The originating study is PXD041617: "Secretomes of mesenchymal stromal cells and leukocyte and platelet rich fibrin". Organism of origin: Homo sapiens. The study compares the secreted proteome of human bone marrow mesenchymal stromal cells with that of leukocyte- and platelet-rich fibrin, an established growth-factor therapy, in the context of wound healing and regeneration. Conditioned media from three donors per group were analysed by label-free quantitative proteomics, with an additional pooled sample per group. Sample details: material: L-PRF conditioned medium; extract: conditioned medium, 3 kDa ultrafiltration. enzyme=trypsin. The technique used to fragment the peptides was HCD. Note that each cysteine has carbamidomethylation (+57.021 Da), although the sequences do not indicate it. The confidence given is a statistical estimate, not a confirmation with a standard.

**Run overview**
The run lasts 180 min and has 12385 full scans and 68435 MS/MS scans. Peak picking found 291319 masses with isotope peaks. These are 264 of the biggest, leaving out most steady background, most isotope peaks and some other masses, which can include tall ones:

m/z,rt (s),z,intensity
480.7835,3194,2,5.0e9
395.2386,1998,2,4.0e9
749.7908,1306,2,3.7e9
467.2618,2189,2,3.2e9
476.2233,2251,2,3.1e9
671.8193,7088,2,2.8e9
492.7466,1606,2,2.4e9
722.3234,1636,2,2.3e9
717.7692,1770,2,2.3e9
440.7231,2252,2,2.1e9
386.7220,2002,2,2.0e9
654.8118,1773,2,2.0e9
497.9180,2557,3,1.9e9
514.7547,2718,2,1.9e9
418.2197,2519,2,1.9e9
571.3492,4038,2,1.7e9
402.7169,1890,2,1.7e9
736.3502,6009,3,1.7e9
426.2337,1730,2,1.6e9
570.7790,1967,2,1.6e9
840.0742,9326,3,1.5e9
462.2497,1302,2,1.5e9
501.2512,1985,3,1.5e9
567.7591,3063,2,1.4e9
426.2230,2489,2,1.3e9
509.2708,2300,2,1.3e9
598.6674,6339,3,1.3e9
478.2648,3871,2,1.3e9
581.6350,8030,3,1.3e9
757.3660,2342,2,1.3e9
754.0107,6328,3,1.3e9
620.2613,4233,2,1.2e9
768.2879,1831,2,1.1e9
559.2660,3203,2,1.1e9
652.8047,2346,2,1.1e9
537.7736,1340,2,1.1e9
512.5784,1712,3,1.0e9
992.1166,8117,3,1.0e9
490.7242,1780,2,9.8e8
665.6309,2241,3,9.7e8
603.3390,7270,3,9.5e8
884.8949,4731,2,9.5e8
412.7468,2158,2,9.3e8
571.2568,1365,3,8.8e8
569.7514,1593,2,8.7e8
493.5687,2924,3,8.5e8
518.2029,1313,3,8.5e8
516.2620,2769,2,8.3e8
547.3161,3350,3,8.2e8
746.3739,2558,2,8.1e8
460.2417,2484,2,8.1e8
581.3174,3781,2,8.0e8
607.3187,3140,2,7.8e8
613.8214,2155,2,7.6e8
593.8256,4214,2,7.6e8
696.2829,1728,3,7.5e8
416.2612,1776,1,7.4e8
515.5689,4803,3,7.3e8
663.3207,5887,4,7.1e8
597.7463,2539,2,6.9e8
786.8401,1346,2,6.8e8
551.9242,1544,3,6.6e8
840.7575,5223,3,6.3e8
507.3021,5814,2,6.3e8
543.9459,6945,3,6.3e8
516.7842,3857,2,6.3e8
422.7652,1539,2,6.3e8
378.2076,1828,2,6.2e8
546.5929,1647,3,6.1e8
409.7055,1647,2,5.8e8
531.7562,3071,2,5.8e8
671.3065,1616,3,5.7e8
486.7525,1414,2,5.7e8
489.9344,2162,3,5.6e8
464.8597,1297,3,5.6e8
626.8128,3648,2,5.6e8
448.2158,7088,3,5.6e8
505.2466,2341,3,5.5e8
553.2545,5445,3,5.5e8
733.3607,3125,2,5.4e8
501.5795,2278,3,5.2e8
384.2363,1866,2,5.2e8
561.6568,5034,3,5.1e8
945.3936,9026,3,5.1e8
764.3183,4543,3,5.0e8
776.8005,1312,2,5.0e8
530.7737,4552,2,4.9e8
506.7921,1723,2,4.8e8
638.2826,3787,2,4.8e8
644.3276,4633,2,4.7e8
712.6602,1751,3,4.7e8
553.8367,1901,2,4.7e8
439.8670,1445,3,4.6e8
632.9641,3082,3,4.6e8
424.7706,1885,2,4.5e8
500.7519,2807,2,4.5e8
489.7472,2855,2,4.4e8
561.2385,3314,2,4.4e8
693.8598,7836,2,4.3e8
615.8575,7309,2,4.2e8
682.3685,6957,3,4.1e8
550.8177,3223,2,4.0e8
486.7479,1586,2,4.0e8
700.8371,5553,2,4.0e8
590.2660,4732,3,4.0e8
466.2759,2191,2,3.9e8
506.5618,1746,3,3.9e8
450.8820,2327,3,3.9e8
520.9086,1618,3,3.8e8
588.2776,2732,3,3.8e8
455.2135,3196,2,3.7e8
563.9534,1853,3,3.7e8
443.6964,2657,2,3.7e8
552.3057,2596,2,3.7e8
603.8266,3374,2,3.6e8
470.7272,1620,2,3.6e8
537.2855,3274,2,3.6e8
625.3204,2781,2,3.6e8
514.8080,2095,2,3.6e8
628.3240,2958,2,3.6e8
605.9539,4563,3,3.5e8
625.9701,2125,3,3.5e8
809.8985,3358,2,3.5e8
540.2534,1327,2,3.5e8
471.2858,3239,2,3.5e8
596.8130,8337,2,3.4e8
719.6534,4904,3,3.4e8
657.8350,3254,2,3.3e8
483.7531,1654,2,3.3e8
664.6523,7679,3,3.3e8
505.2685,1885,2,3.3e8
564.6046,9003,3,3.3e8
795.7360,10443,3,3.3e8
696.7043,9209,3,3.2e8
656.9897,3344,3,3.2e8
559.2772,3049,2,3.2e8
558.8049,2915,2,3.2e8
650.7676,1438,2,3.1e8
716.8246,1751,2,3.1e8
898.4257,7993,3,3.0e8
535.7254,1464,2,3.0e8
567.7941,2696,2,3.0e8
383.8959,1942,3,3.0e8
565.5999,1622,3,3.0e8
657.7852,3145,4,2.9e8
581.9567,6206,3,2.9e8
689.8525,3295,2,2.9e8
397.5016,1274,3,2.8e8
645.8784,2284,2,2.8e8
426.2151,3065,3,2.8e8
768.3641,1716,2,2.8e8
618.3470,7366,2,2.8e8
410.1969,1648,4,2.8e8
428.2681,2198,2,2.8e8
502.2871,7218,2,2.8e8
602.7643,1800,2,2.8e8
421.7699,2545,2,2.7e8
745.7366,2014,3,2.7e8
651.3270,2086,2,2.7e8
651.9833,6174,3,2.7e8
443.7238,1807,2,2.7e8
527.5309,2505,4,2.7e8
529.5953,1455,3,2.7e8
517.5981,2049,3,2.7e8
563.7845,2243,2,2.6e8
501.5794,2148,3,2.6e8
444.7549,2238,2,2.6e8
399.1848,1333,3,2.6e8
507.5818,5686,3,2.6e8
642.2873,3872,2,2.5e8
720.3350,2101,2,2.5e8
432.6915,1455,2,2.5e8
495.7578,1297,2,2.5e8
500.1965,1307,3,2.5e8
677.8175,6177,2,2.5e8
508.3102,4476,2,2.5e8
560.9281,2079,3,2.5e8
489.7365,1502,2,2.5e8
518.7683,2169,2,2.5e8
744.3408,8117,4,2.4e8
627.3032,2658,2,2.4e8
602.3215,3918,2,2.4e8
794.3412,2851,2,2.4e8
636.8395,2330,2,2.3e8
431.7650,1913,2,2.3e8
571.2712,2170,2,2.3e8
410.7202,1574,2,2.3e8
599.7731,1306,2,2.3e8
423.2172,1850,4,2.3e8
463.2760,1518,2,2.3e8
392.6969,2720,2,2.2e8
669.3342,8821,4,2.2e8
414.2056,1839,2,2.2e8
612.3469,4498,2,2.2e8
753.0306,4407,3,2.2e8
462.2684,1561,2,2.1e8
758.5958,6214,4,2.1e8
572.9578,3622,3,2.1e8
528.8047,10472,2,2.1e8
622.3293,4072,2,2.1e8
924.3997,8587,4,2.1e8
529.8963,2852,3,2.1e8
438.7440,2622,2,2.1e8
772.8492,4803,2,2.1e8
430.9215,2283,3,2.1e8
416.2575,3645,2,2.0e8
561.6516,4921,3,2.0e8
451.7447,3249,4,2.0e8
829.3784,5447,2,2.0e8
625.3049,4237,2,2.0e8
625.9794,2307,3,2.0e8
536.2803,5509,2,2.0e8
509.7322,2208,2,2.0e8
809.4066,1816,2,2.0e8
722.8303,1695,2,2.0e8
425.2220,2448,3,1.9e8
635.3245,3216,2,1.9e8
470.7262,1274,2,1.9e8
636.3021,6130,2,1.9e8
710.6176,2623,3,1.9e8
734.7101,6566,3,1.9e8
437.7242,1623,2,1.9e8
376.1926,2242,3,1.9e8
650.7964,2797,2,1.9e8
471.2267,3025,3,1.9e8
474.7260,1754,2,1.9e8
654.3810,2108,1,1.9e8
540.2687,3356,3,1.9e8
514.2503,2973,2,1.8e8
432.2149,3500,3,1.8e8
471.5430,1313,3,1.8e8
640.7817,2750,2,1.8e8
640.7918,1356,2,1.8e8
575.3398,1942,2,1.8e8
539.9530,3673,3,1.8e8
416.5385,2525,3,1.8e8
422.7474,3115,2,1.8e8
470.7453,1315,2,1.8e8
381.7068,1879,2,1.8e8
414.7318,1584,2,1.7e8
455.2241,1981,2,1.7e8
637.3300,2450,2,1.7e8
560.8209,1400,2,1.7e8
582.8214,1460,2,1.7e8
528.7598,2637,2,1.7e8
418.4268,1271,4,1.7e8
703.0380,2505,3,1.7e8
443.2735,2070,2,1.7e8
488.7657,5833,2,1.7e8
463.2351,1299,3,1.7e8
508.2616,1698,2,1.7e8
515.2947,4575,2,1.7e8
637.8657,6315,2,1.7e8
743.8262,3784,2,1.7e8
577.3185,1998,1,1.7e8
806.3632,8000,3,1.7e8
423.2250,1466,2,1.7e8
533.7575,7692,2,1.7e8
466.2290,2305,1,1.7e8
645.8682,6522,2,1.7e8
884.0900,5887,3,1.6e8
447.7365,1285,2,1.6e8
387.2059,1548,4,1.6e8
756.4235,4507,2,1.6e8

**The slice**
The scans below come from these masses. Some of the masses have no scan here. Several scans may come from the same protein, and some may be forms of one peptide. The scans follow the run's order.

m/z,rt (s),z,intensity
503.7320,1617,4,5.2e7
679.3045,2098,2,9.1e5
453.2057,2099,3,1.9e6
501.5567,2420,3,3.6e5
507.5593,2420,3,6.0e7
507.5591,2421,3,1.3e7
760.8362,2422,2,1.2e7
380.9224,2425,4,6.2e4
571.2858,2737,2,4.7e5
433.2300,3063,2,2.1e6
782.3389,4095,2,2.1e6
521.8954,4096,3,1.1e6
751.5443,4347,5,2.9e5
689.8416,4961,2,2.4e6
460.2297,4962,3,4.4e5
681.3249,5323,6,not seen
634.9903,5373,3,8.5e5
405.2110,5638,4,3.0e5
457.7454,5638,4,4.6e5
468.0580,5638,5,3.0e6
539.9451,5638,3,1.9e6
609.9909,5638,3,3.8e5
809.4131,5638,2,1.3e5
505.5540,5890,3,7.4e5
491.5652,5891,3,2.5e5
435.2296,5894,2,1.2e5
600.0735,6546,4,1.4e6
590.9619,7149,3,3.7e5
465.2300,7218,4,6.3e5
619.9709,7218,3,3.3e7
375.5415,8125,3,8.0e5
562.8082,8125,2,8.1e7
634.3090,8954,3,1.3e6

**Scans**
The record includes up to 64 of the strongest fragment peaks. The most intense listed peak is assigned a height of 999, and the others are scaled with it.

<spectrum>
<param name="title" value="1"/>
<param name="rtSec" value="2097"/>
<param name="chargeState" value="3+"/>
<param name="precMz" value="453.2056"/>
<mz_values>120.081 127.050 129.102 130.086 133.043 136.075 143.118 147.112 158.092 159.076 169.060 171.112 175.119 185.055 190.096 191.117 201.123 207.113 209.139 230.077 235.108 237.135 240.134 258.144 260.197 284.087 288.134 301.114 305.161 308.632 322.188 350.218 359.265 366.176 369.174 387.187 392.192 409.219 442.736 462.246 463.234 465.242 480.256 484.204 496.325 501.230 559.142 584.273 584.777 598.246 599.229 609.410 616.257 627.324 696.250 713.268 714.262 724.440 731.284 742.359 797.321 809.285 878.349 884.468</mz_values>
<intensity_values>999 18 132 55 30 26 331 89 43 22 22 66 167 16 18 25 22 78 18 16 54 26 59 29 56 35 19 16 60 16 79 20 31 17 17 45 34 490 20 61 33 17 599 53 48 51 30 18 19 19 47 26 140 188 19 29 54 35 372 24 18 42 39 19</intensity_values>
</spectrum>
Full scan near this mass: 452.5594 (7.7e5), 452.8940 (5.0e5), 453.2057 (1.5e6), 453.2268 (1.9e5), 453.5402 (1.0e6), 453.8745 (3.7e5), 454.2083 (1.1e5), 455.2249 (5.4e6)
Fragment matches:
| m/z | ion |
|---|---|
| 120.08 | imm(F) |
| 158.09 | y1-NH3 |
| 159.08 | int. AS |
| 175.12 | y1 |
| 207.11 | int. SF-CO |
| 230.08 | int. ND |
| 235.11 | int. SF |
| 240.13 | b2-H2O |
| 258.14 | b2 |
| 305.16 | y2-NH3 |
| 308.63 | b5++ |
| 322.19 | y2 |
| 369.17 | b3-H2O |
| 387.19 | b3 |
| 392.19 | y3-NH3 |
| 409.22 | y3 |
| 462.25 | y4-H2O |
| 463.23 | y4-NH3 |
| 480.26 | y4 |
| 484.20 | b4-NH3 |
| 501.23 | b4 |
| 598.25 | b5-H2O |
| 599.23 | b5-NH3 |
| 616.26 | b5 |
| 627.32 | y5 |
| 713.27 | b6-H2O |
| 714.26 | b6-NH3 |
| 731.28 | b6 |
| 878.35 | b7 |
Sequence: KEENDDFASFR [confident]

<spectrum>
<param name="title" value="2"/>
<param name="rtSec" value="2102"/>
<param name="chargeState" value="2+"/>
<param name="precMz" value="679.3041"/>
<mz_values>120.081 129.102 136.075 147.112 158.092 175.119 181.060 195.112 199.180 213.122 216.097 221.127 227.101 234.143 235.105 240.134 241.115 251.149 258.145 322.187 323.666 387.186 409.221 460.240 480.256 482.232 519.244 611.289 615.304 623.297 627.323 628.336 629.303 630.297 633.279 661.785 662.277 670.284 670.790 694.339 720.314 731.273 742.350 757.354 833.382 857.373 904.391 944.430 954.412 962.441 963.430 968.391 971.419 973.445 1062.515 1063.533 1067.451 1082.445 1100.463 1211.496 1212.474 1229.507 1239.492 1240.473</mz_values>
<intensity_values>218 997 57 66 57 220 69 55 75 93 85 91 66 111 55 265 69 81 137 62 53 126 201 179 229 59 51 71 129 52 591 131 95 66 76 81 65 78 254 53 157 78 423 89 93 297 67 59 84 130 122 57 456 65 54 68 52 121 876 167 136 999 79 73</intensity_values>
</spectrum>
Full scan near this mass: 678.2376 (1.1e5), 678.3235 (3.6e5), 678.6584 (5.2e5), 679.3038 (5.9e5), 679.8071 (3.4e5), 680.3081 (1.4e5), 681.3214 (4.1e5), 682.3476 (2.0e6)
Same neutral mass as scan 1, in a different charge state and at about the same time. The peaks in common include that scan's b2, b3, b6, y1, y2, y3, y4 and y5.
Fragment matches:
| m/z | ion |
|---|---|
| 120.08 | imm(F) |
| 158.09 | y1-NH3 |
| 175.12 | y1 |
| 235.11 | int. SF |
| 240.13 | b2-H2O |
| 241.12 | b2-NH3 |
| 258.15 | b2 |
| 322.19 | y2 |
| 387.19 | b3 |
| 409.22 | y3 |
| 480.26 | y4 |
| 627.32 | y5 |
| 670.79 | parent-NH3++ |
| 731.27 | b6 |
| 742.35 | y6 |
| 857.37 | y7 |
| 971.42 | y8 |
| 1082.45 | y9-H2O |
| 1100.46 | y9 |
| 1211.50 | y10-H2O |
| 1212.47 | y10-NH3 |
| 1229.51 | y10 |
Sequence: KEENDDFASFR [confident]

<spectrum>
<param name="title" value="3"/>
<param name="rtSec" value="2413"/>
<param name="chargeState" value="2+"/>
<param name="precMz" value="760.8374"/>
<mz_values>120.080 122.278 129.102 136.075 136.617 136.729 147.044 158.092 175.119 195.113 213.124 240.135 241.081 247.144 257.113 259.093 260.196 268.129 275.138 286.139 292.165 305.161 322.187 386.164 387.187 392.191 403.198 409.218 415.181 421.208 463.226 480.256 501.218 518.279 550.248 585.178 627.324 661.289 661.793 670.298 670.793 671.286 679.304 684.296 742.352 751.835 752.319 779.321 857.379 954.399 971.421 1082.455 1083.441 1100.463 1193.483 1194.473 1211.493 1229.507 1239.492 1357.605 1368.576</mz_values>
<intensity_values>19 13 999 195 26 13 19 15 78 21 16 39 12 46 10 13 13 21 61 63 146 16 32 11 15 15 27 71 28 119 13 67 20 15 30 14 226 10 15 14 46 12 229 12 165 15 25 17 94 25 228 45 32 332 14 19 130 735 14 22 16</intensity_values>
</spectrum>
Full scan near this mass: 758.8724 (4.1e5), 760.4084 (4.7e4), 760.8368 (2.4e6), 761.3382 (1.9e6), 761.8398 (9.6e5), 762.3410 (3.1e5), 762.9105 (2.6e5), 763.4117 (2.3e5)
Relative to scan 1, this peptide measures about 163.07 Da heavier. The peaks in common include that scan's y1, y2, y3, y4 and y5. Moved by the same mass: scan 1's b2 to 421.21 (b3 here), b3 to 550.25 (b4 here), b5 to 779.32 (b6 here).
Fragment matches:
| m/z | ion |
|---|---|
| 120.08 | imm(F) |
| 136.08 | imm(Y) |
| 158.09 | y1-NH3 |
| 175.12 | y1 |
| 241.08 | int. EE-H2O |
| 259.09 | int. EE |
| 275.14 | b2-NH3 |
| 292.17 | b2 |
| 305.16 | y2-NH3 |
| 322.19 | y2 |
| 387.19 | int. KEE |
| 392.19 | y3-NH3 |
| 403.20 | b3-H2O |
| 409.22 | y3 |
| 421.21 | b3 |
| 463.23 | y4-NH3 |
| 480.26 | y4 |
| 550.25 | b4 |
| 627.32 | y5 |
| 670.30 | y11-H2O++ |
| 670.79 | y11-NH3++ |
| 679.30 | y11++ |
| 742.35 | y6 |
| 751.84 | parent-H2O++ |
| 752.32 | parent-NH3++ |
| 779.32 | b6 |
| 857.38 | y7 |
| 954.40 | y8-NH3 |
| 971.42 | y8 |
| 1082.46 | y9-H2O |
| 1083.44 | y9-NH3 |
| 1100.46 | y9 |
| 1211.49 | y10-H2O |
| 1229.51 | y10 |
| 1357.61 | y11 |
Sequence: YKEENDDFASFR [confident]

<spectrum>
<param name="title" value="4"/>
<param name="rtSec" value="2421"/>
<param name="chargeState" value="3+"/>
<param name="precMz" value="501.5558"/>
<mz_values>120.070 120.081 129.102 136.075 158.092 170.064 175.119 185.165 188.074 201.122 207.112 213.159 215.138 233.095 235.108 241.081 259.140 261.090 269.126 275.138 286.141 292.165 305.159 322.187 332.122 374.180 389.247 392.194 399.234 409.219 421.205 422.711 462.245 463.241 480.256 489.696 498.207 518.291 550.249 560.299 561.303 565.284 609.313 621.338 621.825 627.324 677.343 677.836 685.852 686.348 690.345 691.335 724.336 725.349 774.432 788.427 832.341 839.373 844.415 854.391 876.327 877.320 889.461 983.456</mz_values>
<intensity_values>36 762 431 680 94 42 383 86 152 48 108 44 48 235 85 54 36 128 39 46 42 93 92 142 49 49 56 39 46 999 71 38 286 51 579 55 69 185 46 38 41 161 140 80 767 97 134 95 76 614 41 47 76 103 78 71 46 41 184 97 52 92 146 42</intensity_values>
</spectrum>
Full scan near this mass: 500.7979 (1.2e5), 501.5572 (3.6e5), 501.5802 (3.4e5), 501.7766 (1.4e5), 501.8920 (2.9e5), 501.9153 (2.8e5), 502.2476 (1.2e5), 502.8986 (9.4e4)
Compared with scan 3, this peptide measures about 18.01 Da lighter. Recurring here: scan 3's b2, b3, b4, y1, y2, y3, y4 and y5. Shifted by that mass: that scan's y6 to 724.34, y7 to 839.37.
Fragment matches:
| m/z | ion |
|---|---|
| 120.08 | imm(F) |
| 136.08 | imm(Y) |
| 158.09 | y1-NH3 |
| 175.12 | y1 |
| 207.11 | int. SF-CO |
| 235.11 | int. SF |
| 275.14 | b2-NH3 |
| 292.17 | b2 |
| 305.16 | y2-NH3 |
| 322.19 | y2 |
| 392.19 | y3-NH3 |
| 409.22 | y3 |
| 421.21 | b3 |
| 462.25 | y4-H2O |
| 480.26 | y4 |
| 550.25 | b4 |
| 609.31 | y5-H2O |
| 627.32 | y5 |
| 724.34 | y6 |
| 839.37 | y7 |
| 876.33 | b7 |
Sequence: YKEENDD[Dehydrated]FASFR [leaning] or YKEEND[Dehydrated]DFASFR [doubtful]

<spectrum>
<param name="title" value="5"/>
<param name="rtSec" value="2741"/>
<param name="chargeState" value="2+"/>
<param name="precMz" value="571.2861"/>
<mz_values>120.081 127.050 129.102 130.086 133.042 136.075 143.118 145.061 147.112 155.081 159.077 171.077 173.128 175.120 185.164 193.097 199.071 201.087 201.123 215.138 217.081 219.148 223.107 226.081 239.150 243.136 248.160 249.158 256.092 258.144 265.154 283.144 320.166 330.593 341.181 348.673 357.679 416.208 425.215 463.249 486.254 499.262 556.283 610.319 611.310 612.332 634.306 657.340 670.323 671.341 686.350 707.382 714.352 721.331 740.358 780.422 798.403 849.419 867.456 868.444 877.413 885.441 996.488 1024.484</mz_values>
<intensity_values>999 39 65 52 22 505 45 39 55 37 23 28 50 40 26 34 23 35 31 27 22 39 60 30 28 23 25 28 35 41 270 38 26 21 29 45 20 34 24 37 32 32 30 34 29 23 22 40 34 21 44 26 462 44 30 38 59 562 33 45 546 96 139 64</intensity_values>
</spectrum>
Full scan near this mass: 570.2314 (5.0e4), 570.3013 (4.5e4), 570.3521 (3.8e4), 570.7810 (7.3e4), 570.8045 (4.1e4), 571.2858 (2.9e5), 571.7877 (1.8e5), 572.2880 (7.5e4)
Fragment matches:
| m/z | ion |
|---|---|
| 120.08 | imm(F) |
| 136.08 | imm(Y) |
| 159.08 | int. GT |
| 239.15 | b2-NH3 |
| 265.15 | y2 |
| 320.17 | b7-H2O++ |
| 348.67 | b8-H2O++ |
| 357.68 | b8++ |
| 499.26 | b5 |
| 556.28 | b6 |
| 714.35 | b8 |
| 849.42 | a9 |
| 877.41 | b9 |
| 996.49 | a10 |
| 1024.48 | b10 |
Sequence: VRGGEGTGYFV [confident]

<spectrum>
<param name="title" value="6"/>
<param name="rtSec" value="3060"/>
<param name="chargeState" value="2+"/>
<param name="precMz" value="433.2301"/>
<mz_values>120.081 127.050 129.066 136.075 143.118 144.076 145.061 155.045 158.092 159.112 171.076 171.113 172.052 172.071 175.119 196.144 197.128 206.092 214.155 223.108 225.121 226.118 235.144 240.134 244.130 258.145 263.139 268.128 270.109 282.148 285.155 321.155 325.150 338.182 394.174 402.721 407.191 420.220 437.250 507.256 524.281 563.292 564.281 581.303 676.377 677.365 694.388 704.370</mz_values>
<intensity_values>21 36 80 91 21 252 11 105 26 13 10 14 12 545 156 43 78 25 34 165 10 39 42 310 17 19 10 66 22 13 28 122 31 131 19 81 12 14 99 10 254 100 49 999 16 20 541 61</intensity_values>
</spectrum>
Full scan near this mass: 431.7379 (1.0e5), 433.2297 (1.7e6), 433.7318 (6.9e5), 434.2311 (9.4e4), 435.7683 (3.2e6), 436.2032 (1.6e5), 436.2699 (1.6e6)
Fragment matches:
| m/z | ion |
|---|---|
| 127.05 | int. GS-H2O |
| 136.08 | imm(Y) |
| 143.12 | int. IG-CO |
| 144.08 | a1 |
| 145.06 | int. GS |
| 158.09 | y1-NH3 |
| 171.11 | int. IG |
| 172.07 | b1 |
| 175.12 | y1 |
| 226.12 | int. GSV-H2O |
| 235.14 | int. VY-CO |
| 240.13 | int. IGS-H2O |
| 244.13 | int. GSV |
| 258.15 | int. IGS |
| 263.14 | int. VY |
| 268.13 | b2-NH3 |
| 282.15 | y5-H2O++ |
| 285.16 | b2 |
| 321.16 | y2-NH3 |
| 325.15 | b3-NH3 |
| 338.18 | y2 |
| 407.19 | int. GSVY |
| 420.22 | y3-NH3 |
| 437.25 | y3 |
| 507.26 | y4-NH3 |
| 524.28 | y4 |
| 563.29 | y5-H2O |
| 564.28 | y5-NH3 |
| 581.30 | y5 |
| 676.38 | y6-H2O |
| 677.37 | y6-NH3 |
| 694.39 | y6 |
Sequence: [Carbamyl]-QIGSVYR [fairly confident]

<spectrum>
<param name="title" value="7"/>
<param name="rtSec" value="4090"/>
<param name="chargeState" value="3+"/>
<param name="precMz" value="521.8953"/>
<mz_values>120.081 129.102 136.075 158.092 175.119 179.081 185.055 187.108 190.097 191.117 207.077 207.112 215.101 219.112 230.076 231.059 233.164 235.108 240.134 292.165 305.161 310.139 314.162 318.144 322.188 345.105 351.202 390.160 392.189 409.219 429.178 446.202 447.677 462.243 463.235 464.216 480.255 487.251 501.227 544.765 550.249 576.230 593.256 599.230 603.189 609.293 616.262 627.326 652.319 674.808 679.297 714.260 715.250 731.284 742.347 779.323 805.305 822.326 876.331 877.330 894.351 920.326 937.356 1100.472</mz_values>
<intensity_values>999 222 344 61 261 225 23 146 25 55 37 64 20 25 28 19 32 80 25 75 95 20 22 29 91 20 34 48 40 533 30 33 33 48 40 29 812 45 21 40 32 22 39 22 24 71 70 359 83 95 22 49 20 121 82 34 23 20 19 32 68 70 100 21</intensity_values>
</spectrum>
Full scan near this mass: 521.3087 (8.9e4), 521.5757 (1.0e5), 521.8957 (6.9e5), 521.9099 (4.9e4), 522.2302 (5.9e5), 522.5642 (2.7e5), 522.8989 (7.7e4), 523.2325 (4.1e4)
Against scan 3, this peptide measures about 43.00 Da heavier. Shared peaks include that scan's y1, y2, y3, y4, y5, y6, y9 and y11++. Moved by the same mass: scan 3's b3 to 464.22, b4 to 593.26, b6 to 822.33.
Fragment matches:
| m/z | ion |
|---|---|
| 120.08 | imm(F) |
| 136.08 | imm(Y) |
| 158.09 | y1-NH3 |
| 175.12 | y1 |
| 179.08 | a1 |
| 191.12 | int. FA-CO |
| 207.08 | b1 |
| 207.11 | int. SF-CO |
| 219.11 | int. FA |
| 230.08 | int. ND |
| 231.06 | int. DD |
| 235.11 | int. SF |
| 305.16 | y2-NH3 |
| 314.16 | y5++ |
| 318.14 | b2-NH3 |
| 322.19 | y2 |
| 345.11 | int. NDD |
| 392.19 | y3-NH3 |
| 409.22 | y3 |
| 446.20 | b3-H2O |
| 462.24 | y4-H2O |
| 463.24 | y4-NH3 |
| 464.22 | b3 |
| 480.26 | y4 |
| 501.23 | int. KEEN |
| 576.23 | b4-NH3 |
| 593.26 | b4 |
| 627.33 | y5 |
| 679.30 | y11++ |
| 742.35 | y6 |
| 805.31 | b6-NH3 |
| 822.33 | b6 |
| 920.33 | b7-NH3 |
| 937.36 | b7 |
| 1100.47 | y9 |
Sequence: [Carbamyl]-YKEENDDFASFR [fairly confident]

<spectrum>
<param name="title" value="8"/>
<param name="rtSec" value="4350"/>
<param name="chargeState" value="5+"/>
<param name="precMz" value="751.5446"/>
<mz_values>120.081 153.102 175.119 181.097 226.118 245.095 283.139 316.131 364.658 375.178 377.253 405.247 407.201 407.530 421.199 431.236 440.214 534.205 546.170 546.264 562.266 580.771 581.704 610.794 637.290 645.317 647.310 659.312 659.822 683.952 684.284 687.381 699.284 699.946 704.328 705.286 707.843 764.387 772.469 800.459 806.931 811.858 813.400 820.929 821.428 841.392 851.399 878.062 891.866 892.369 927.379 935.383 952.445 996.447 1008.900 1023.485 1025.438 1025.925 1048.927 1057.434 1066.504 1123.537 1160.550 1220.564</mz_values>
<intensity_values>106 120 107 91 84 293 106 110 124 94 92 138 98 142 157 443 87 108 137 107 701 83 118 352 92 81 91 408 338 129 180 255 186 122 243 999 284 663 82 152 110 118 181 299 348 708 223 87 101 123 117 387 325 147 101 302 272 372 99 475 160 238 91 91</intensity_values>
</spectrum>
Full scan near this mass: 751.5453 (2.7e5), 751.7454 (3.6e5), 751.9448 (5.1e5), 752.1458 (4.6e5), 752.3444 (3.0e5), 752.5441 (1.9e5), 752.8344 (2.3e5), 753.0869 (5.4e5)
Fragment matches:
| m/z | ion |
|---|---|
| 120.08 | imm(F) |
| 175.12 | y1 |
| 226.12 | int. PQ |
| 245.10 | int. PM[Oxidation] |
| 283.14 | int. PQG |
| 316.13 | b6++ |
| 364.66 | b7++ |
| 375.18 | b11+++ |
| 405.25 | int. PPLP |
| 407.53 | b12+++ |
| 421.20 | b8++ |
| 431.24 | y4 |
| 534.21 | b5 |
| 546.26 | y5 |
| 562.27 | b11++ |
| 580.77 | y11++ |
| 610.79 | b12++ |
| 647.31 | y6 |
| 659.31 | b13++ |
| 704.33 | y7 |
| 705.29 | y19+++ |
| 707.84 | b14++ |
| 764.39 | b15++ |
| 811.86 | y15++ |
| 813.40 | a8 |
| 820.93 | b16++ |
| 821.43 | b16++ M+1 |
| 841.39 | b8 |
| 851.40 | y8 |
| 891.87 | y16++ |
| 892.37 | y16++ M+1 |
| 935.38 | y17++ |
| 952.45 | y9 |
| 1008.90 | y18++ |
| 1023.49 | y10 |
| 1057.43 | y19++ |
| 1066.50 | b10 |
| 1123.54 | b11 |
| 1160.55 | y11 |
| 1220.56 | b12 |
Sequence: DHSHGPPLPQGPPPLLPM[Oxidation]SCSSCQHATFGTN[Deamidated]GAQR [fairly confident]

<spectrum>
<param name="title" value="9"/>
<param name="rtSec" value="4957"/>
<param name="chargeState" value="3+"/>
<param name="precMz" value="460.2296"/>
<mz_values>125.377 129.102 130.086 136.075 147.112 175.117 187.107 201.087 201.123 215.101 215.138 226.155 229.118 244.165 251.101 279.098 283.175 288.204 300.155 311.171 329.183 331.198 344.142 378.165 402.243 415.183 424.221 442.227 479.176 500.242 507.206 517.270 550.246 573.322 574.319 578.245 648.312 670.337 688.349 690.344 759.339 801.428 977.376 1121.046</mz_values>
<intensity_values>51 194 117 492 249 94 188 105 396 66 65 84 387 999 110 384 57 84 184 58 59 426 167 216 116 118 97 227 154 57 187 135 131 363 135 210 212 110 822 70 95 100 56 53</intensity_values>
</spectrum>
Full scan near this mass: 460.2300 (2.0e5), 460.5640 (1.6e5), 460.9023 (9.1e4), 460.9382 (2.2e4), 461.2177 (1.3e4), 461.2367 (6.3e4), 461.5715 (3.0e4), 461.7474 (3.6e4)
Fragment matches:
| m/z | ion |
|---|---|
| 129.10 | y1-H2O |
| 130.09 | y1-NH3 |
| 136.08 | imm(Y) |
| 147.11 | y1 |
| 187.11 | int. DV-CO |
| 201.09 | int. EA |
| 201.12 | int. VE-CO |
| 215.10 | int. DV |
| 226.16 | y2-H2O |
| 229.12 | int. VE |
| 244.17 | y2 |
| 251.10 | a2 |
| 279.10 | b2 |
| 300.16 | int. VEA |
| 331.20 | y3 |
| 344.14 | int. DVE |
| 378.17 | b3 |
| 415.18 | int. DVEA |
| 442.23 | y4-H2O |
| 507.21 | b4 |
| 550.25 | a5 |
| 573.32 | y5 |
| 578.25 | b5 |
| 670.34 | y6-H2O |
| 688.35 | y6 |
| 801.43 | y7 |
Sequence: YDVEALDLESPK [confident]

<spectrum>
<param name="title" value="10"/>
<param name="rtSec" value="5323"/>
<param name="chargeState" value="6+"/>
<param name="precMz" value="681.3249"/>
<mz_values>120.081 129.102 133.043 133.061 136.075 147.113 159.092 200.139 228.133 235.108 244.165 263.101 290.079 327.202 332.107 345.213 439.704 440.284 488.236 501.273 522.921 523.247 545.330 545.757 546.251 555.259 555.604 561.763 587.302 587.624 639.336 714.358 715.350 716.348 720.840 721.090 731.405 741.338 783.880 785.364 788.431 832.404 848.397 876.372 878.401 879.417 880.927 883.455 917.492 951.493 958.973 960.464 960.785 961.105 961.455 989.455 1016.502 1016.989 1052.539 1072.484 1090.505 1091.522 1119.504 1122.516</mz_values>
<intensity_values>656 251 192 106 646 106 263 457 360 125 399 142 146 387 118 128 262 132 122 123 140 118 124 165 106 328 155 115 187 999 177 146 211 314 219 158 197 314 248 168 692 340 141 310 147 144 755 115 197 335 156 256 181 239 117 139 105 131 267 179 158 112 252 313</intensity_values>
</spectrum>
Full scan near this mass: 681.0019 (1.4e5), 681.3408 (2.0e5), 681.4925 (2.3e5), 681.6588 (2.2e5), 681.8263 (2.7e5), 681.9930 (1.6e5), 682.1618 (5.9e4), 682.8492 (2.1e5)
Fragment matches:
| m/z | ion |
|---|---|
| 120.08 | imm(F) |
| 133.04 | imm(C(cam)) |
| 159.09 | imm(W) |
| 200.14 | a2 |
| 228.13 | b2 |
| 235.11 | int. FD-CO |
| 263.10 | int. FD |
| 290.08 | int. CE |
| 327.20 | b3 |
| 439.70 | y7++ |
| 440.28 | b4 |
| 522.92 | y13+++ |
| 555.26 | y5 |
| 561.76 | y9++ |
| 587.62 | y15+++ |
| 639.34 | int. PPHLGH |
| 714.36 | b6 |
| 715.35 | y12++ |
| 741.34 | y6 |
| 783.88 | y13++ |
| 832.40 | y14++ |
| 848.40 | b14++ |
| 878.40 | y7 |
| 880.93 | y15++ |
| 958.97 | y17++ |
| 960.46 | y25+++ |
| 1016.50 | y18++ |
| 1122.52 | y9 |
Sequence: NLVINCEVFDPQEHENIN[Deamidated]GVPPHLGHPFHWGGHER [fairly confident]

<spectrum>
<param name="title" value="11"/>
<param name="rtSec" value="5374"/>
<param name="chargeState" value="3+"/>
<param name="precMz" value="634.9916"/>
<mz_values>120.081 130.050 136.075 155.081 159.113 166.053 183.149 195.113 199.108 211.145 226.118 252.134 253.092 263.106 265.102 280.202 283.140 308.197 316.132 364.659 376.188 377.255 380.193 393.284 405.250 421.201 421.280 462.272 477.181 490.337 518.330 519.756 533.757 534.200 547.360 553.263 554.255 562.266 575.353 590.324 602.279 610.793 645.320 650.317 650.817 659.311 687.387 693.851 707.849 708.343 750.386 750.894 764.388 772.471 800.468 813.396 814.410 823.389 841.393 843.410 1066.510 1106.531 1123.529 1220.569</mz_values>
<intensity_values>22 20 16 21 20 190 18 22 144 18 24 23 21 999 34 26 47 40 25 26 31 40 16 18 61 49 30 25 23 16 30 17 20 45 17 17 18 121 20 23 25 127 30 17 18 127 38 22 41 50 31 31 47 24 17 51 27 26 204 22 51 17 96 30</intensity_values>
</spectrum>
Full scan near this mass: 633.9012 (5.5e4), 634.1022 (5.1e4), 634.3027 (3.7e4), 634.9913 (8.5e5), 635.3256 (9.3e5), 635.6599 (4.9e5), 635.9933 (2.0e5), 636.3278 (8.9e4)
Against scan 8, this peptide measures about 1850.73 Da lighter. Shared peaks include that scan's b8++, b10, b11, b11++, b12, b12++, b14++ and b15++.
Fragment matches:
| m/z | ion |
|---|---|
| 155.08 | int. GP |
| 166.05 | y1 |
| 183.15 | int. PL-CO |
| 195.11 | int. PP |
| 199.11 | y2-CH4SO |
| 211.15 | int. PL |
| 226.12 | int. PQ |
| 252.13 | int. GPP |
| 253.09 | b2 |
| 263.11 | y2 |
| 283.14 | int. PQG |
| 308.20 | int. PPL |
| 316.13 | b6++ |
| 364.66 | b7++ |
| 376.19 | y3 |
| 380.19 | int. PQGP |
| 405.25 | int. PPLP |
| 421.20 | b8++ |
| 421.28 | int. PPLL |
| 477.18 | b4 |
| 518.33 | int. PPPLL |
| 533.76 | b10++ |
| 534.20 | b5 |
| 553.26 | b11-H2O++ |
| 562.27 | b11++ |
| 602.28 | b12-NH3++ |
| 610.79 | b12++ |
| 650.32 | b13-H2O++ |
| 650.82 | b13-H2O++ M+1 |
| 707.85 | b14++ |
| 764.39 | b15++ |
| 813.40 | a8 |
| 823.39 | b8-H2O |
| 841.39 | b8 |
| 1066.51 | b10 |
| 1123.53 | b11 |
| 1220.57 | b12 |
Sequence: DHSHGPPLPQGPPPLLPM[Oxidation] [confident]

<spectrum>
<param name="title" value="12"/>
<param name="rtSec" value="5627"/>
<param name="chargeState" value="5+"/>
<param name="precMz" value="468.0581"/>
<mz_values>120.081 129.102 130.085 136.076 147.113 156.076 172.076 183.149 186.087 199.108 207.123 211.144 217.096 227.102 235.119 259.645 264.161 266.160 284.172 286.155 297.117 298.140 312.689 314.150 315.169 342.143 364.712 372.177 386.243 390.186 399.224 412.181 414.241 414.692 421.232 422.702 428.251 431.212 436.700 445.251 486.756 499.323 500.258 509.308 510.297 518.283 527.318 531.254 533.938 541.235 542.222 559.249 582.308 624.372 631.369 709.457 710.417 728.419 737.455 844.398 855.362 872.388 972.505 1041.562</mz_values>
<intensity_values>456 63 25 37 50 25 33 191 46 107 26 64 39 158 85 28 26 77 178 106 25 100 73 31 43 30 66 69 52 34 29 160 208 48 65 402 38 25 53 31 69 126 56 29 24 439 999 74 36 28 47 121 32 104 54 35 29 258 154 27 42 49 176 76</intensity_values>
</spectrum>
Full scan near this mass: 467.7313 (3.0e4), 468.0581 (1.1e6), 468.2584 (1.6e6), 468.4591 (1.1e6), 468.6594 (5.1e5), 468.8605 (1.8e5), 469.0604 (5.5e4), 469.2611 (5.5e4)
Fragment matches:
| m/z | ion |
|---|---|
| 120.08 | imm(F) |
| 129.10 | y1-H2O |
| 130.09 | y1-NH3 |
| 147.11 | y1 |
| 183.15 | int. LP-CO |
| 186.09 | int. AN |
| 199.11 | b4-NH3++ |
| 207.12 | int. PH-CO |
| 211.14 | int. LP |
| 217.10 | int. S[Dehydrated]F |
| 227.10 | int. PE |
| 235.12 | int. PH |
| 259.65 | y4++ |
| 264.16 | b5++ |
| 266.16 | y2-H2O |
| 284.17 | y2 |
| 298.14 | b3-NH3 |
| 312.69 | b6++ |
| 314.15 | int. FPS[Dehydrated] |
| 315.17 | b3 |
| 364.71 | y6++ |
| 372.18 | int. PHH |
| 399.22 | int. GEVL |
| 412.18 | int. PEAN |
| 421.23 | y3 |
| 499.32 | a5 |
| 509.31 | b5-H2O |
| 510.30 | b5-NH3 |
| 518.28 | y4 |
| 527.32 | b5 |
| 533.94 | y14+++ |
| 559.25 | int. PEANF |
| 624.37 | b6 |
| 631.37 | y5 |
| 709.46 | a7 |
| 728.42 | y6 |
| 737.46 | b7 |
| 1041.56 | y9 |
Sequence: KGEVLPLPEANFPS[Dehydrated]FPLPHHK [leaning] or KGEVLPLPE[Dehydrated]ANFPSFPLPHHK [doubtful]

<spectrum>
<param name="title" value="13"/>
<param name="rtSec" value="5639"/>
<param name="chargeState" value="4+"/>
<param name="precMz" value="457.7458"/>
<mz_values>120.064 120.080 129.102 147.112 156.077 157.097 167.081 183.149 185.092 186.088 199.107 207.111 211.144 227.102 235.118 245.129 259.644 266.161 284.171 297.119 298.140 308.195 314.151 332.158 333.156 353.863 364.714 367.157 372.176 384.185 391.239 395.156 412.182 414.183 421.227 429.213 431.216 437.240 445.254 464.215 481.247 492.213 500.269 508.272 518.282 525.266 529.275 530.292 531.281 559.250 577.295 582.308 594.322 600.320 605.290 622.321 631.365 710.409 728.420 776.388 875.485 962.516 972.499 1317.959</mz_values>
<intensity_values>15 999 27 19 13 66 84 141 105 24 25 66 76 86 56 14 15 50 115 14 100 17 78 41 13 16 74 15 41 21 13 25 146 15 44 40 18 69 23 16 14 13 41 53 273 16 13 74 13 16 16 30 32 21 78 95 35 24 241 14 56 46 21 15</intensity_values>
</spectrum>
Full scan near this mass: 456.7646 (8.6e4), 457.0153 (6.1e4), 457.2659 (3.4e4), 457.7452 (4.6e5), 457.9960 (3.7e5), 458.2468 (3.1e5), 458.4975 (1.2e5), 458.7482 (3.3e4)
Fragment matches:
| m/z | ion |
|---|---|
| 120.08 | imm(F) |
| 129.10 | y1-H2O |
| 147.11 | y1 |
| 157.10 | int. PS-CO |
| 167.08 | int. PS-H2O |
| 183.15 | a2 |
| 185.09 | int. PS |
| 186.09 | int. AN |
| 199.11 | int. PE-CO |
| 211.14 | b2 |
| 227.10 | int. PE |
| 235.12 | int. PH |
| 245.13 | int. FP |
| 259.64 | y4++ |
| 266.16 | y2-H2O |
| 284.17 | y2 |
| 298.14 | int. PEA |
| 308.20 | b3 |
| 314.15 | int. FPS-H2O |
| 332.16 | int. FPS |
| 333.16 | int. ANF |
| 353.86 | y9+++ |
| 364.71 | y6++ |
| 372.18 | int. PHH |
| 412.18 | int. PEAN |
| 421.23 | y3 |
| 429.21 | int. PSFP |
| 437.24 | b4 |
| 445.25 | int. PLPH |
| 500.27 | y4-H2O |
| 508.27 | b5 |
| 518.28 | y4 |
| 530.29 | y9++ |
| 559.25 | int. PEANF |
| 594.32 | a6 |
| 605.29 | b6-NH3 |
| 622.32 | b6 |
| 631.37 | y5 |
| 728.42 | y6 |
| 875.49 | y7 |
| 962.52 | y8 |
Sequence: PLPEANFPSFPLPHHK [confident]

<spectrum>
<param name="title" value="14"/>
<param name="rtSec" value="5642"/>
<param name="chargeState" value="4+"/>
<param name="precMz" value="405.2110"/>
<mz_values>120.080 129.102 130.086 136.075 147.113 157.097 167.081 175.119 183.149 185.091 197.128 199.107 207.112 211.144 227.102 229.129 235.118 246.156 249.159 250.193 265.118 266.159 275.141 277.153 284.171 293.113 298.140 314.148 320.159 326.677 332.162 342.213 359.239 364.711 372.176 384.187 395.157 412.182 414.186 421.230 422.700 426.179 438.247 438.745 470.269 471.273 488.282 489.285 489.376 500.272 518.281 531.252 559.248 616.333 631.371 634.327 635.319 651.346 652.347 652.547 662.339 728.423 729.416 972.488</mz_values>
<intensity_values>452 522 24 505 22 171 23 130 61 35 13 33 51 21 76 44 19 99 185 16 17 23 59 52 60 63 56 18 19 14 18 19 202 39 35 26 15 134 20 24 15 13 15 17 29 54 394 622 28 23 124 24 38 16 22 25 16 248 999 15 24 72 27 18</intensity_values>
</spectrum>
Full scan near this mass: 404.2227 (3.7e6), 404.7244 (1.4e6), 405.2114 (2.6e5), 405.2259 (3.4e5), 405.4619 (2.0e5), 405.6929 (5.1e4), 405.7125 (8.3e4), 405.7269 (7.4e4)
Relative to scan 13, this peptide measures about 210.14 Da lighter. The two peak together, so the shorter may have broken off the longer in the ion source. The peaks in common include scan 13's y1, y2, y3, y4, y5, y6 and y6++. Moved by the same mass: scan 13's b4 to 227.10 (b2 here), b5 to 298.14 (b3 here), b6 to 412.18 (b4 here).
Fragment matches:
| m/z | ion |
|---|---|
| 120.08 | imm(F) |
| 129.10 | y1-H2O |
| 130.09 | y1-NH3 |
| 147.11 | y1 |
| 199.11 | a2 |
| 227.10 | b2 |
| 266.16 | y2-H2O |
| 284.17 | y2 |
| 298.14 | b3 |
| 364.71 | y6++ |
| 384.19 | a4 |
| 395.16 | b4-NH3 |
| 412.18 | b4 |
| 421.23 | y3 |
| 438.25 | y7++ |
| 500.27 | y4-H2O |
| 518.28 | y4 |
| 531.25 | a5 |
| 559.25 | b5 |
| 631.37 | y5 |
| 728.42 | y6 |
Sequence: PEANFPSFPLPHHK [confident]

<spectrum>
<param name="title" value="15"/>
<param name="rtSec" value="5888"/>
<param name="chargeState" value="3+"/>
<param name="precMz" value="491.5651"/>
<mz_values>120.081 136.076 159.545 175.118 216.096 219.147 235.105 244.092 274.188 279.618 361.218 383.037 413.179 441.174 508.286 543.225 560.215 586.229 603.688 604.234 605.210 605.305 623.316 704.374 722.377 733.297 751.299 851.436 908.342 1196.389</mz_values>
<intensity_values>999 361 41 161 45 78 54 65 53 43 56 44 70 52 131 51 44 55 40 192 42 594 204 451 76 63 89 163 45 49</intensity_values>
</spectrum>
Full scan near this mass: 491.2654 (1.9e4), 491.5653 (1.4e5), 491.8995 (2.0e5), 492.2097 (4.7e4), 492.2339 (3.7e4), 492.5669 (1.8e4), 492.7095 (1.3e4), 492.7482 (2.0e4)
Fragment matches:
| m/z | ion |
|---|---|
| 120.08 | imm(F) |
| 136.08 | imm(Y) |
| 175.12 | y1 |
| 216.10 | a3 |
| 235.11 | int. FS |
| 244.09 | b3 |
| 274.19 | y2 |
| 361.22 | y3 |
| 441.17 | b6-H2O |
| 508.29 | y4 |
| 604.23 | b7-H2O |
| 605.31 | y5 |
| 704.37 | y6 |
| 751.30 | b8-H2O |
| 851.44 | y7 |
Sequence: GGEGTGYFVD[Dehydrated]FSVR [fairly confident]

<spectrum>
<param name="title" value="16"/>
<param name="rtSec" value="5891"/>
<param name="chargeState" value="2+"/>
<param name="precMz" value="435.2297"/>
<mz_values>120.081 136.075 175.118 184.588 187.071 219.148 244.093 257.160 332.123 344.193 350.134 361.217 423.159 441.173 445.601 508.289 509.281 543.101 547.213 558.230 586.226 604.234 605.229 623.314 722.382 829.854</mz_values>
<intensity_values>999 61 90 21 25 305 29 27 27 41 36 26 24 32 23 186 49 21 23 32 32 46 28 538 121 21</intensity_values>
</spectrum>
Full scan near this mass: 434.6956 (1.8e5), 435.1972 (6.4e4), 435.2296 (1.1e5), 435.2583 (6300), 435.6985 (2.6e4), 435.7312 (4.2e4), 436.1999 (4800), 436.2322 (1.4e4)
Compared with scan 15, this peptide measures about 603.23 Da lighter. The peaks in common include that scan's y1, y3 and y4.
Fragment matches:
| m/z | ion |
|---|---|
| 120.08 | imm(F) |
| 175.12 | y1 |
| 219.15 | a2 |
| 257.16 | y2-NH3 |
| 332.12 | int. DFS-H2O |
| 344.19 | y3-NH3 |
| 350.13 | int. DFS |
| 361.22 | y3 |
| 508.29 | y4 |
| 623.31 | y5 |
| 722.38 | y6 |
Sequence: FVDFSVR [confident]

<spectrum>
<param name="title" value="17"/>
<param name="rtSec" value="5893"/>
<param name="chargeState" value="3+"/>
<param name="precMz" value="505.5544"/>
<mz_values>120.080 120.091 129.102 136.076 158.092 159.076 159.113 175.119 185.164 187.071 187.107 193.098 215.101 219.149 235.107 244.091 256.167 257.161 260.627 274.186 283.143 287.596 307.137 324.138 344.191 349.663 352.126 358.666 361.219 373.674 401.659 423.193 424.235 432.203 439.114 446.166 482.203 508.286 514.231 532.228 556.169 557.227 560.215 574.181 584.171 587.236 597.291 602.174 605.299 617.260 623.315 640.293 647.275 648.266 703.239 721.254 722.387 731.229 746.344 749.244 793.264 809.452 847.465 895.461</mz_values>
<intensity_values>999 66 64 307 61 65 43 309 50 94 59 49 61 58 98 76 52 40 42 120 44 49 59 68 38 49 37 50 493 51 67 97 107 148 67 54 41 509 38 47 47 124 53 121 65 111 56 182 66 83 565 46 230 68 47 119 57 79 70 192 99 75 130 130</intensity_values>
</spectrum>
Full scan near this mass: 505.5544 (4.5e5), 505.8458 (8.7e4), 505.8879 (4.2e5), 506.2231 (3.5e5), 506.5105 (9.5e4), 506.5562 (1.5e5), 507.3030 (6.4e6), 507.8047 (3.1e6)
Relative to scan 15, this peptide measures about 41.97 Da heavier. Recurring here: that scan's b3, y1, y2, y3 and y4. Shifted by that mass: that scan's y5 to 647.28, y6 to 746.34.
Fragment matches:
| m/z | ion |
|---|---|
| 120.08 | imm(F) |
| 136.08 | imm(Y) |
| 158.09 | y1-NH3 |
| 159.08 | int. GT |
| 159.11 | int. SV-CO |
| 175.12 | y1 |
| 187.07 | int. GE |
| 187.11 | int. SV |
| 235.11 | int. FS |
| 244.09 | b3 |
| 257.16 | y2-NH3 |
| 274.19 | y2 |
| 324.14 | y5++ |
| 344.19 | y3-NH3 |
| 361.22 | y3 |
| 373.67 | y6++ |
| 508.29 | y4 |
| 647.28 | y5 |
| 746.34 | y6 |
Sequence: GGEGTGYFVDFSVR + an aluminium ion in place of three protons (+23.958 Da) (site open) [fairly confident]

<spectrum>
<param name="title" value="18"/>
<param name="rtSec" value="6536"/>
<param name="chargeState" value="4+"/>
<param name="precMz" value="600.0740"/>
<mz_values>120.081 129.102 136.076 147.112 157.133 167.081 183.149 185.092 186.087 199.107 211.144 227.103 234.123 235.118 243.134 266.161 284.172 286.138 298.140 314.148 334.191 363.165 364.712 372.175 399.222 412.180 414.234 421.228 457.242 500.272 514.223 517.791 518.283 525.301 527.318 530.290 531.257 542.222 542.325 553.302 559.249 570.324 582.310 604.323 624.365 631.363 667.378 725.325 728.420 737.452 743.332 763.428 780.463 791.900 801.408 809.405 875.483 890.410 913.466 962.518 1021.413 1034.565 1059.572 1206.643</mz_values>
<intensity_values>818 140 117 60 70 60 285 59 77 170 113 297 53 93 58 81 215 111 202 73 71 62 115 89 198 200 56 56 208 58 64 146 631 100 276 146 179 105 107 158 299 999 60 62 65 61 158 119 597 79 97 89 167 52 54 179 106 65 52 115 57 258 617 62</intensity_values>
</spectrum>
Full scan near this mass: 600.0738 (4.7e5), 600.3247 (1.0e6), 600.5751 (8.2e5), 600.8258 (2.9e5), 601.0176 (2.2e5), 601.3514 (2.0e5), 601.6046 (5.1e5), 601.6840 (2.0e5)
Fragment matches: none made
Sequence: unassigned

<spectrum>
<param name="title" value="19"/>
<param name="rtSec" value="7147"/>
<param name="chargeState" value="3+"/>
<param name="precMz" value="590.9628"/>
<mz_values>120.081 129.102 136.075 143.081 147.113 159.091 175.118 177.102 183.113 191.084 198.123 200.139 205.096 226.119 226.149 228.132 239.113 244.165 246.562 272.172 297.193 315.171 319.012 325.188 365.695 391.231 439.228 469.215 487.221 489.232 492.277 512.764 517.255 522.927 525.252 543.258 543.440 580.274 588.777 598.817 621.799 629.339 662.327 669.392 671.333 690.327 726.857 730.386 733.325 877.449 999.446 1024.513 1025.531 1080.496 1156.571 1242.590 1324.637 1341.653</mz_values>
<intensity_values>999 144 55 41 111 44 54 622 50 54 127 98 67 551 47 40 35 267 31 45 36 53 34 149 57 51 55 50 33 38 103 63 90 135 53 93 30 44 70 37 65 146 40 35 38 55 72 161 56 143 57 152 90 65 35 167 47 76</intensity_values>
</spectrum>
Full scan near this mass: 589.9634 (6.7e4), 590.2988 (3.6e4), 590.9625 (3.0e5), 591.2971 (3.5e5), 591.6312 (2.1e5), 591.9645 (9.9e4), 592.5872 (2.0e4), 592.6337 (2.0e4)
Fragment matches:
| m/z | ion |
|---|---|
| 120.08 | imm(F) |
| 129.10 | y1-H2O |
| 147.11 | y1 |
| 177.10 | a2 |
| 198.12 | int. PQ-CO |
| 200.14 | int. QV-CO |
| 205.10 | b2 |
| 226.12 | int. PQ |
| 228.13 | int. QV |
| 239.11 | int. TH |
| 244.17 | y2 |
| 315.17 | y5++ |
| 365.70 | y6++ |
| 391.23 | y3 |
| 439.23 | y7++ |
| 492.28 | y4 |
| 512.76 | y8++ |
| 522.93 | y13+++ |
| 543.26 | int. PQVSM |
| 621.80 | y10++ |
| 629.34 | y5 |
| 662.33 | y11-H2O++ |
| 671.33 | y11++ |
| 690.33 | int. PQVSMF |
| 726.86 | y12-NH3++ |
| 730.39 | y6 |
| 877.45 | y7 |
| 1024.51 | y8 |
| 1242.59 | y10 |
| 1324.64 | y11-NH3 |
| 1341.65 | y11 |
Sequence: GFPQVSMFFTHTFPK [confident]

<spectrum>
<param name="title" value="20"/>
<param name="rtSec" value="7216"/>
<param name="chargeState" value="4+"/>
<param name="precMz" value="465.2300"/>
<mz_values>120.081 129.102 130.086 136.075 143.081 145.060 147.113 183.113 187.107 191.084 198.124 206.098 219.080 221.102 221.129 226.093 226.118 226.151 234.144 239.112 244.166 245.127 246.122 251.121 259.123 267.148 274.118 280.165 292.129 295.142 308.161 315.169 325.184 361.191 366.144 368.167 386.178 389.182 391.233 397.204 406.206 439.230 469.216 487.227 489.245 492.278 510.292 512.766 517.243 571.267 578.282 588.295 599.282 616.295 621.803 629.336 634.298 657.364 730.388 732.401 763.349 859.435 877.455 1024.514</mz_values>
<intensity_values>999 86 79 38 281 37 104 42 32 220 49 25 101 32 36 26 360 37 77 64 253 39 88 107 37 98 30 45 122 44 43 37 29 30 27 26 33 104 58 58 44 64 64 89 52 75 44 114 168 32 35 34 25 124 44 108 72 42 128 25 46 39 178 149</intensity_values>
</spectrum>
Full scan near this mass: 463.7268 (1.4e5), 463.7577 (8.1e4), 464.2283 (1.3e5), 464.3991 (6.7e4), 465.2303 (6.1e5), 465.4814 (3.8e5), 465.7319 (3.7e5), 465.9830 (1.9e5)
Against scan 19, the neutral mass is about 87.02 Da heavier. Recurring here: scan 19's y5, y5++, y6, y7, y7++, y8, y8++ and y10++. Shifted by that mass: that scan's b2 to 292.13 (b3 here).
Fragment matches:
| m/z | ion |
|---|---|
| 120.08 | imm(F) |
| 129.10 | y1-H2O |
| 130.09 | y1-NH3 |
| 145.06 | b2 |
| 147.11 | y1 |
| 187.11 | int. VS |
| 191.08 | int. SM-CO |
| 198.12 | int. PQ-CO |
| 219.08 | int. SM |
| 221.10 | int. TH-H2O |
| 226.12 | int. PQ |
| 239.11 | int. TH |
| 244.17 | y2 |
| 245.13 | int. FP |
| 267.15 | int. FF-CO |
| 274.12 | b3-H2O |
| 292.13 | b3 |
| 295.14 | int. FF |
| 315.17 | y5++ |
| 325.18 | int. PQV |
| 386.18 | int. FTH |
| 389.18 | b4 |
| 391.23 | y3 |
| 439.23 | y7++ |
| 487.23 | int. FTHT |
| 489.25 | a5 |
| 492.28 | y4 |
| 512.77 | y8++ |
| 517.24 | b5 |
| 578.28 | y9++ |
| 599.28 | b6-NH3 |
| 621.80 | y10++ |
| 629.34 | y5 |
| 730.39 | y6 |
| 859.44 | y7-H2O |
| 877.46 | y7 |
| 1024.51 | y8 |
Sequence: SGFPQVSMFFTHTFPK [confident]

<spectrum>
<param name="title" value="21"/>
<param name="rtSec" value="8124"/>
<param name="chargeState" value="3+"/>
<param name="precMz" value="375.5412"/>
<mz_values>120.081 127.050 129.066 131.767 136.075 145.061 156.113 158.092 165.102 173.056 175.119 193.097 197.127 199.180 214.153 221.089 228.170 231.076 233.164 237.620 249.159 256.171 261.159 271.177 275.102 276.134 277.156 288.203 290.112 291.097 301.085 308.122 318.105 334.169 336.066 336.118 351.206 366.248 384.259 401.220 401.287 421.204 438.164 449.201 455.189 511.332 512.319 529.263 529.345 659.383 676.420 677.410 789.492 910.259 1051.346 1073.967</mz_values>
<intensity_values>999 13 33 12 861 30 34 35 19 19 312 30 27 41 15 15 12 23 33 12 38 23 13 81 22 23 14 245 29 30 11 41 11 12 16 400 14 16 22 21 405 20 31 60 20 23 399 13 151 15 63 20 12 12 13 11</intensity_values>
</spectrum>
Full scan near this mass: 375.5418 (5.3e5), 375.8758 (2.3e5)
Fragment matches:
| m/z | ion |
|---|---|
| 120.08 | imm(F) |
| 136.08 | imm(Y) |
| 145.06 | a2 |
| 158.09 | y1-NH3 |
| 173.06 | b2 |
| 175.12 | y1 |
| 233.16 | int. LF-CO |
| 249.16 | int. YL-CO |
| 261.16 | int. LF |
| 271.18 | y2-NH3 |
| 276.13 | int. FQ |
| 277.16 | int. YL |
| 288.20 | y2 |
| 308.12 | a3 |
| 318.11 | b3-H2O |
| 336.12 | b3 |
| 384.26 | y3-NH3 |
| 401.29 | y3 |
| 421.20 | a4 |
| 449.20 | b4 |
| 511.33 | y4-H2O |
| 512.32 | y4-NH3 |
| 529.35 | y4 |
| 659.38 | y5-NH3 |
| 676.42 | y5 |
| 789.49 | y6 |
Sequence: DGYLFQLLR [confident]

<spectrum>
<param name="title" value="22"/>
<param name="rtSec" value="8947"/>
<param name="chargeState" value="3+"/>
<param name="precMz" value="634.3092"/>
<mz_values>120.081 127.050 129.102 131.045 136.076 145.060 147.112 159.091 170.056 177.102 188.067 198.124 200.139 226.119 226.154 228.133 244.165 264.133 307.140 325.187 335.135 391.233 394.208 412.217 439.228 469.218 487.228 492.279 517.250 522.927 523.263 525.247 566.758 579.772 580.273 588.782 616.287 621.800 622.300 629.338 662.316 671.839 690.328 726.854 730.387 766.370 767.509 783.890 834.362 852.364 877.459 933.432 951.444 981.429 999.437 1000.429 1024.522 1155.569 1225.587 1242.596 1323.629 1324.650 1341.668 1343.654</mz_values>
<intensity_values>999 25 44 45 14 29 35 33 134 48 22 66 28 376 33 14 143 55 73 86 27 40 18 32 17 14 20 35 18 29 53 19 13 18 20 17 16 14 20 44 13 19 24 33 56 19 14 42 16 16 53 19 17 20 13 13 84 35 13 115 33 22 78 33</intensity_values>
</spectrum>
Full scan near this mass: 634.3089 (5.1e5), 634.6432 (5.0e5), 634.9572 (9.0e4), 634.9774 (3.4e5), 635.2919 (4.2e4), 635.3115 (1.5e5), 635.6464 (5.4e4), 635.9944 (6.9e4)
Relative to scan 20, this peptide measures about 43.01 Da heavier. Recurring here: scan 20's y3, y4, y5, y6, y7, y7++, y8 and y10++. Moved by the same mass: that scan's b3 to 335.14.
Fragment matches:
| m/z | ion |
|---|---|
| 120.08 | imm(F) |
| 129.10 | y1-H2O |
| 131.05 | b1 |
| 147.11 | y1 |
| 170.06 | b2-H2O |
| 188.07 | b2 |
| 198.12 | int. PQ-CO |
| 200.14 | int. QV-CO |
| 226.12 | int. PQ |
| 226.15 | y2-H2O |
| 228.13 | int. QV |
| 244.17 | y2 |
| 307.14 | a3 |
| 325.19 | int. PQV |
| 335.14 | b3 |
| 391.23 | y3 |
| 412.22 | int. PQVS |
| 439.23 | y7++ |
| 487.23 | int. FTHT |
| 492.28 | y4 |
| 522.93 | y13+++ |
| 523.26 | y13+++ M+1 |
| 621.80 | y10++ |
| 622.30 | y10++ M+1 |
| 629.34 | y5 |
| 690.33 | int. PQVSMF |
| 726.85 | y12-NH3++ |
| 730.39 | y6 |
| 783.89 | y13++ |
| 877.46 | y7 |
| 1024.52 | y8 |
| 1155.57 | y9 |
| 1242.60 | y10 |
| 1324.65 | y11-NH3 |
| 1341.67 | y11 |
Sequence: [Carbamyl]-SGFPQVSMFFTHTFPK [fairly confident]

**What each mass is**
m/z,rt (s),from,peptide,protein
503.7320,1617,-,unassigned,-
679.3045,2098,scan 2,KEENDDFASFR,HRG
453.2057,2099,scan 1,KEENDDFASFR,HRG
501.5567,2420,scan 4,YKEENDD[Dehydrated]FASFR (site uncertain),HRG
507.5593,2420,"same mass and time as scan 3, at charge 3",YKEENDDFASFR,HRG
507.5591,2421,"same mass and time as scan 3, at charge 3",YKEENDDFASFR,HRG
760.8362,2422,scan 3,YKEENDDFASFR,HRG
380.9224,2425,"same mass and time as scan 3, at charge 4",YKEENDDFASFR,HRG
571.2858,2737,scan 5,VRGGEGTGYFV,HRG
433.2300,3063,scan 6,[Carbamyl]-QIGSVYR,HRG
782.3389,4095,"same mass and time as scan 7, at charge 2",[Carbamyl]-YKEENDDFASFR,HRG
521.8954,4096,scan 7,[Carbamyl]-YKEENDDFASFR,HRG
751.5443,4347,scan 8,DHSHGPPLPQGPPPLLPM[Oxidation]SCSSCQHATFGTN[Deamidated]GAQR,HRG
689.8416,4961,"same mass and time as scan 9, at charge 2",YDVEALDLESPK,HRG
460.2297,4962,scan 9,YDVEALDLESPK,HRG
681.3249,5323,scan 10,NLVINCEVFDPQEHENIN[Deamidated]GVPPHLGHPFHWGGHER,HRG
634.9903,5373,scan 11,DHSHGPPLPQGPPPLLPM[Oxidation],HRG
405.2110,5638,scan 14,PEANFPSFPLPHHK,HRG
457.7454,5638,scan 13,PLPEANFPSFPLPHHK,HRG
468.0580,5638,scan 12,KGEVLPLPEANFPS[Dehydrated]FPLPHHK (site uncertain),HRG
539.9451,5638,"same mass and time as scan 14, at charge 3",PEANFPSFPLPHHK,HRG
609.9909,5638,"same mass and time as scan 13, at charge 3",PLPEANFPSFPLPHHK,HRG
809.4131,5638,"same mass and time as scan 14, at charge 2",PEANFPSFPLPHHK,HRG
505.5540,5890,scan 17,GGEGTGYFVDFSVR + an aluminium ion in place of three protons (+23.958 Da) (site open),HRG
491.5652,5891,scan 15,GGEGTGYFVD[Dehydrated]FSVR,HRG
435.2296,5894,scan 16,FVDFSVR,HRG
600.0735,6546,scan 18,unassigned,-
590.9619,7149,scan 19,GFPQVSMFFTHTFPK,HRG
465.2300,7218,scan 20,SGFPQVSMFFTHTFPK,HRG
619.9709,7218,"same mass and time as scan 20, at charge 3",SGFPQVSMFFTHTFPK,HRG
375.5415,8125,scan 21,DGYLFQLLR,HRG
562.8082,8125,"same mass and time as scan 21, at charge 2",DGYLFQLLR,HRG
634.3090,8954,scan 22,[Carbamyl]-SGFPQVSMFFTHTFPK,HRG

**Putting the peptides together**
- Scans 1, 2, 3, 4, 5, 6, 7, 8, 9, 10, 11, 12, 13, 14, 15, 16, 17, 19, 20, 21 and 22: 16 peptides of Histidine-rich glycoprotein (HRG, P04196). These scans cover residues 44-52, 165-176, 186-201, 224-270, 305-339, 454-460, 466-486 and 510-525 of its 525 residues.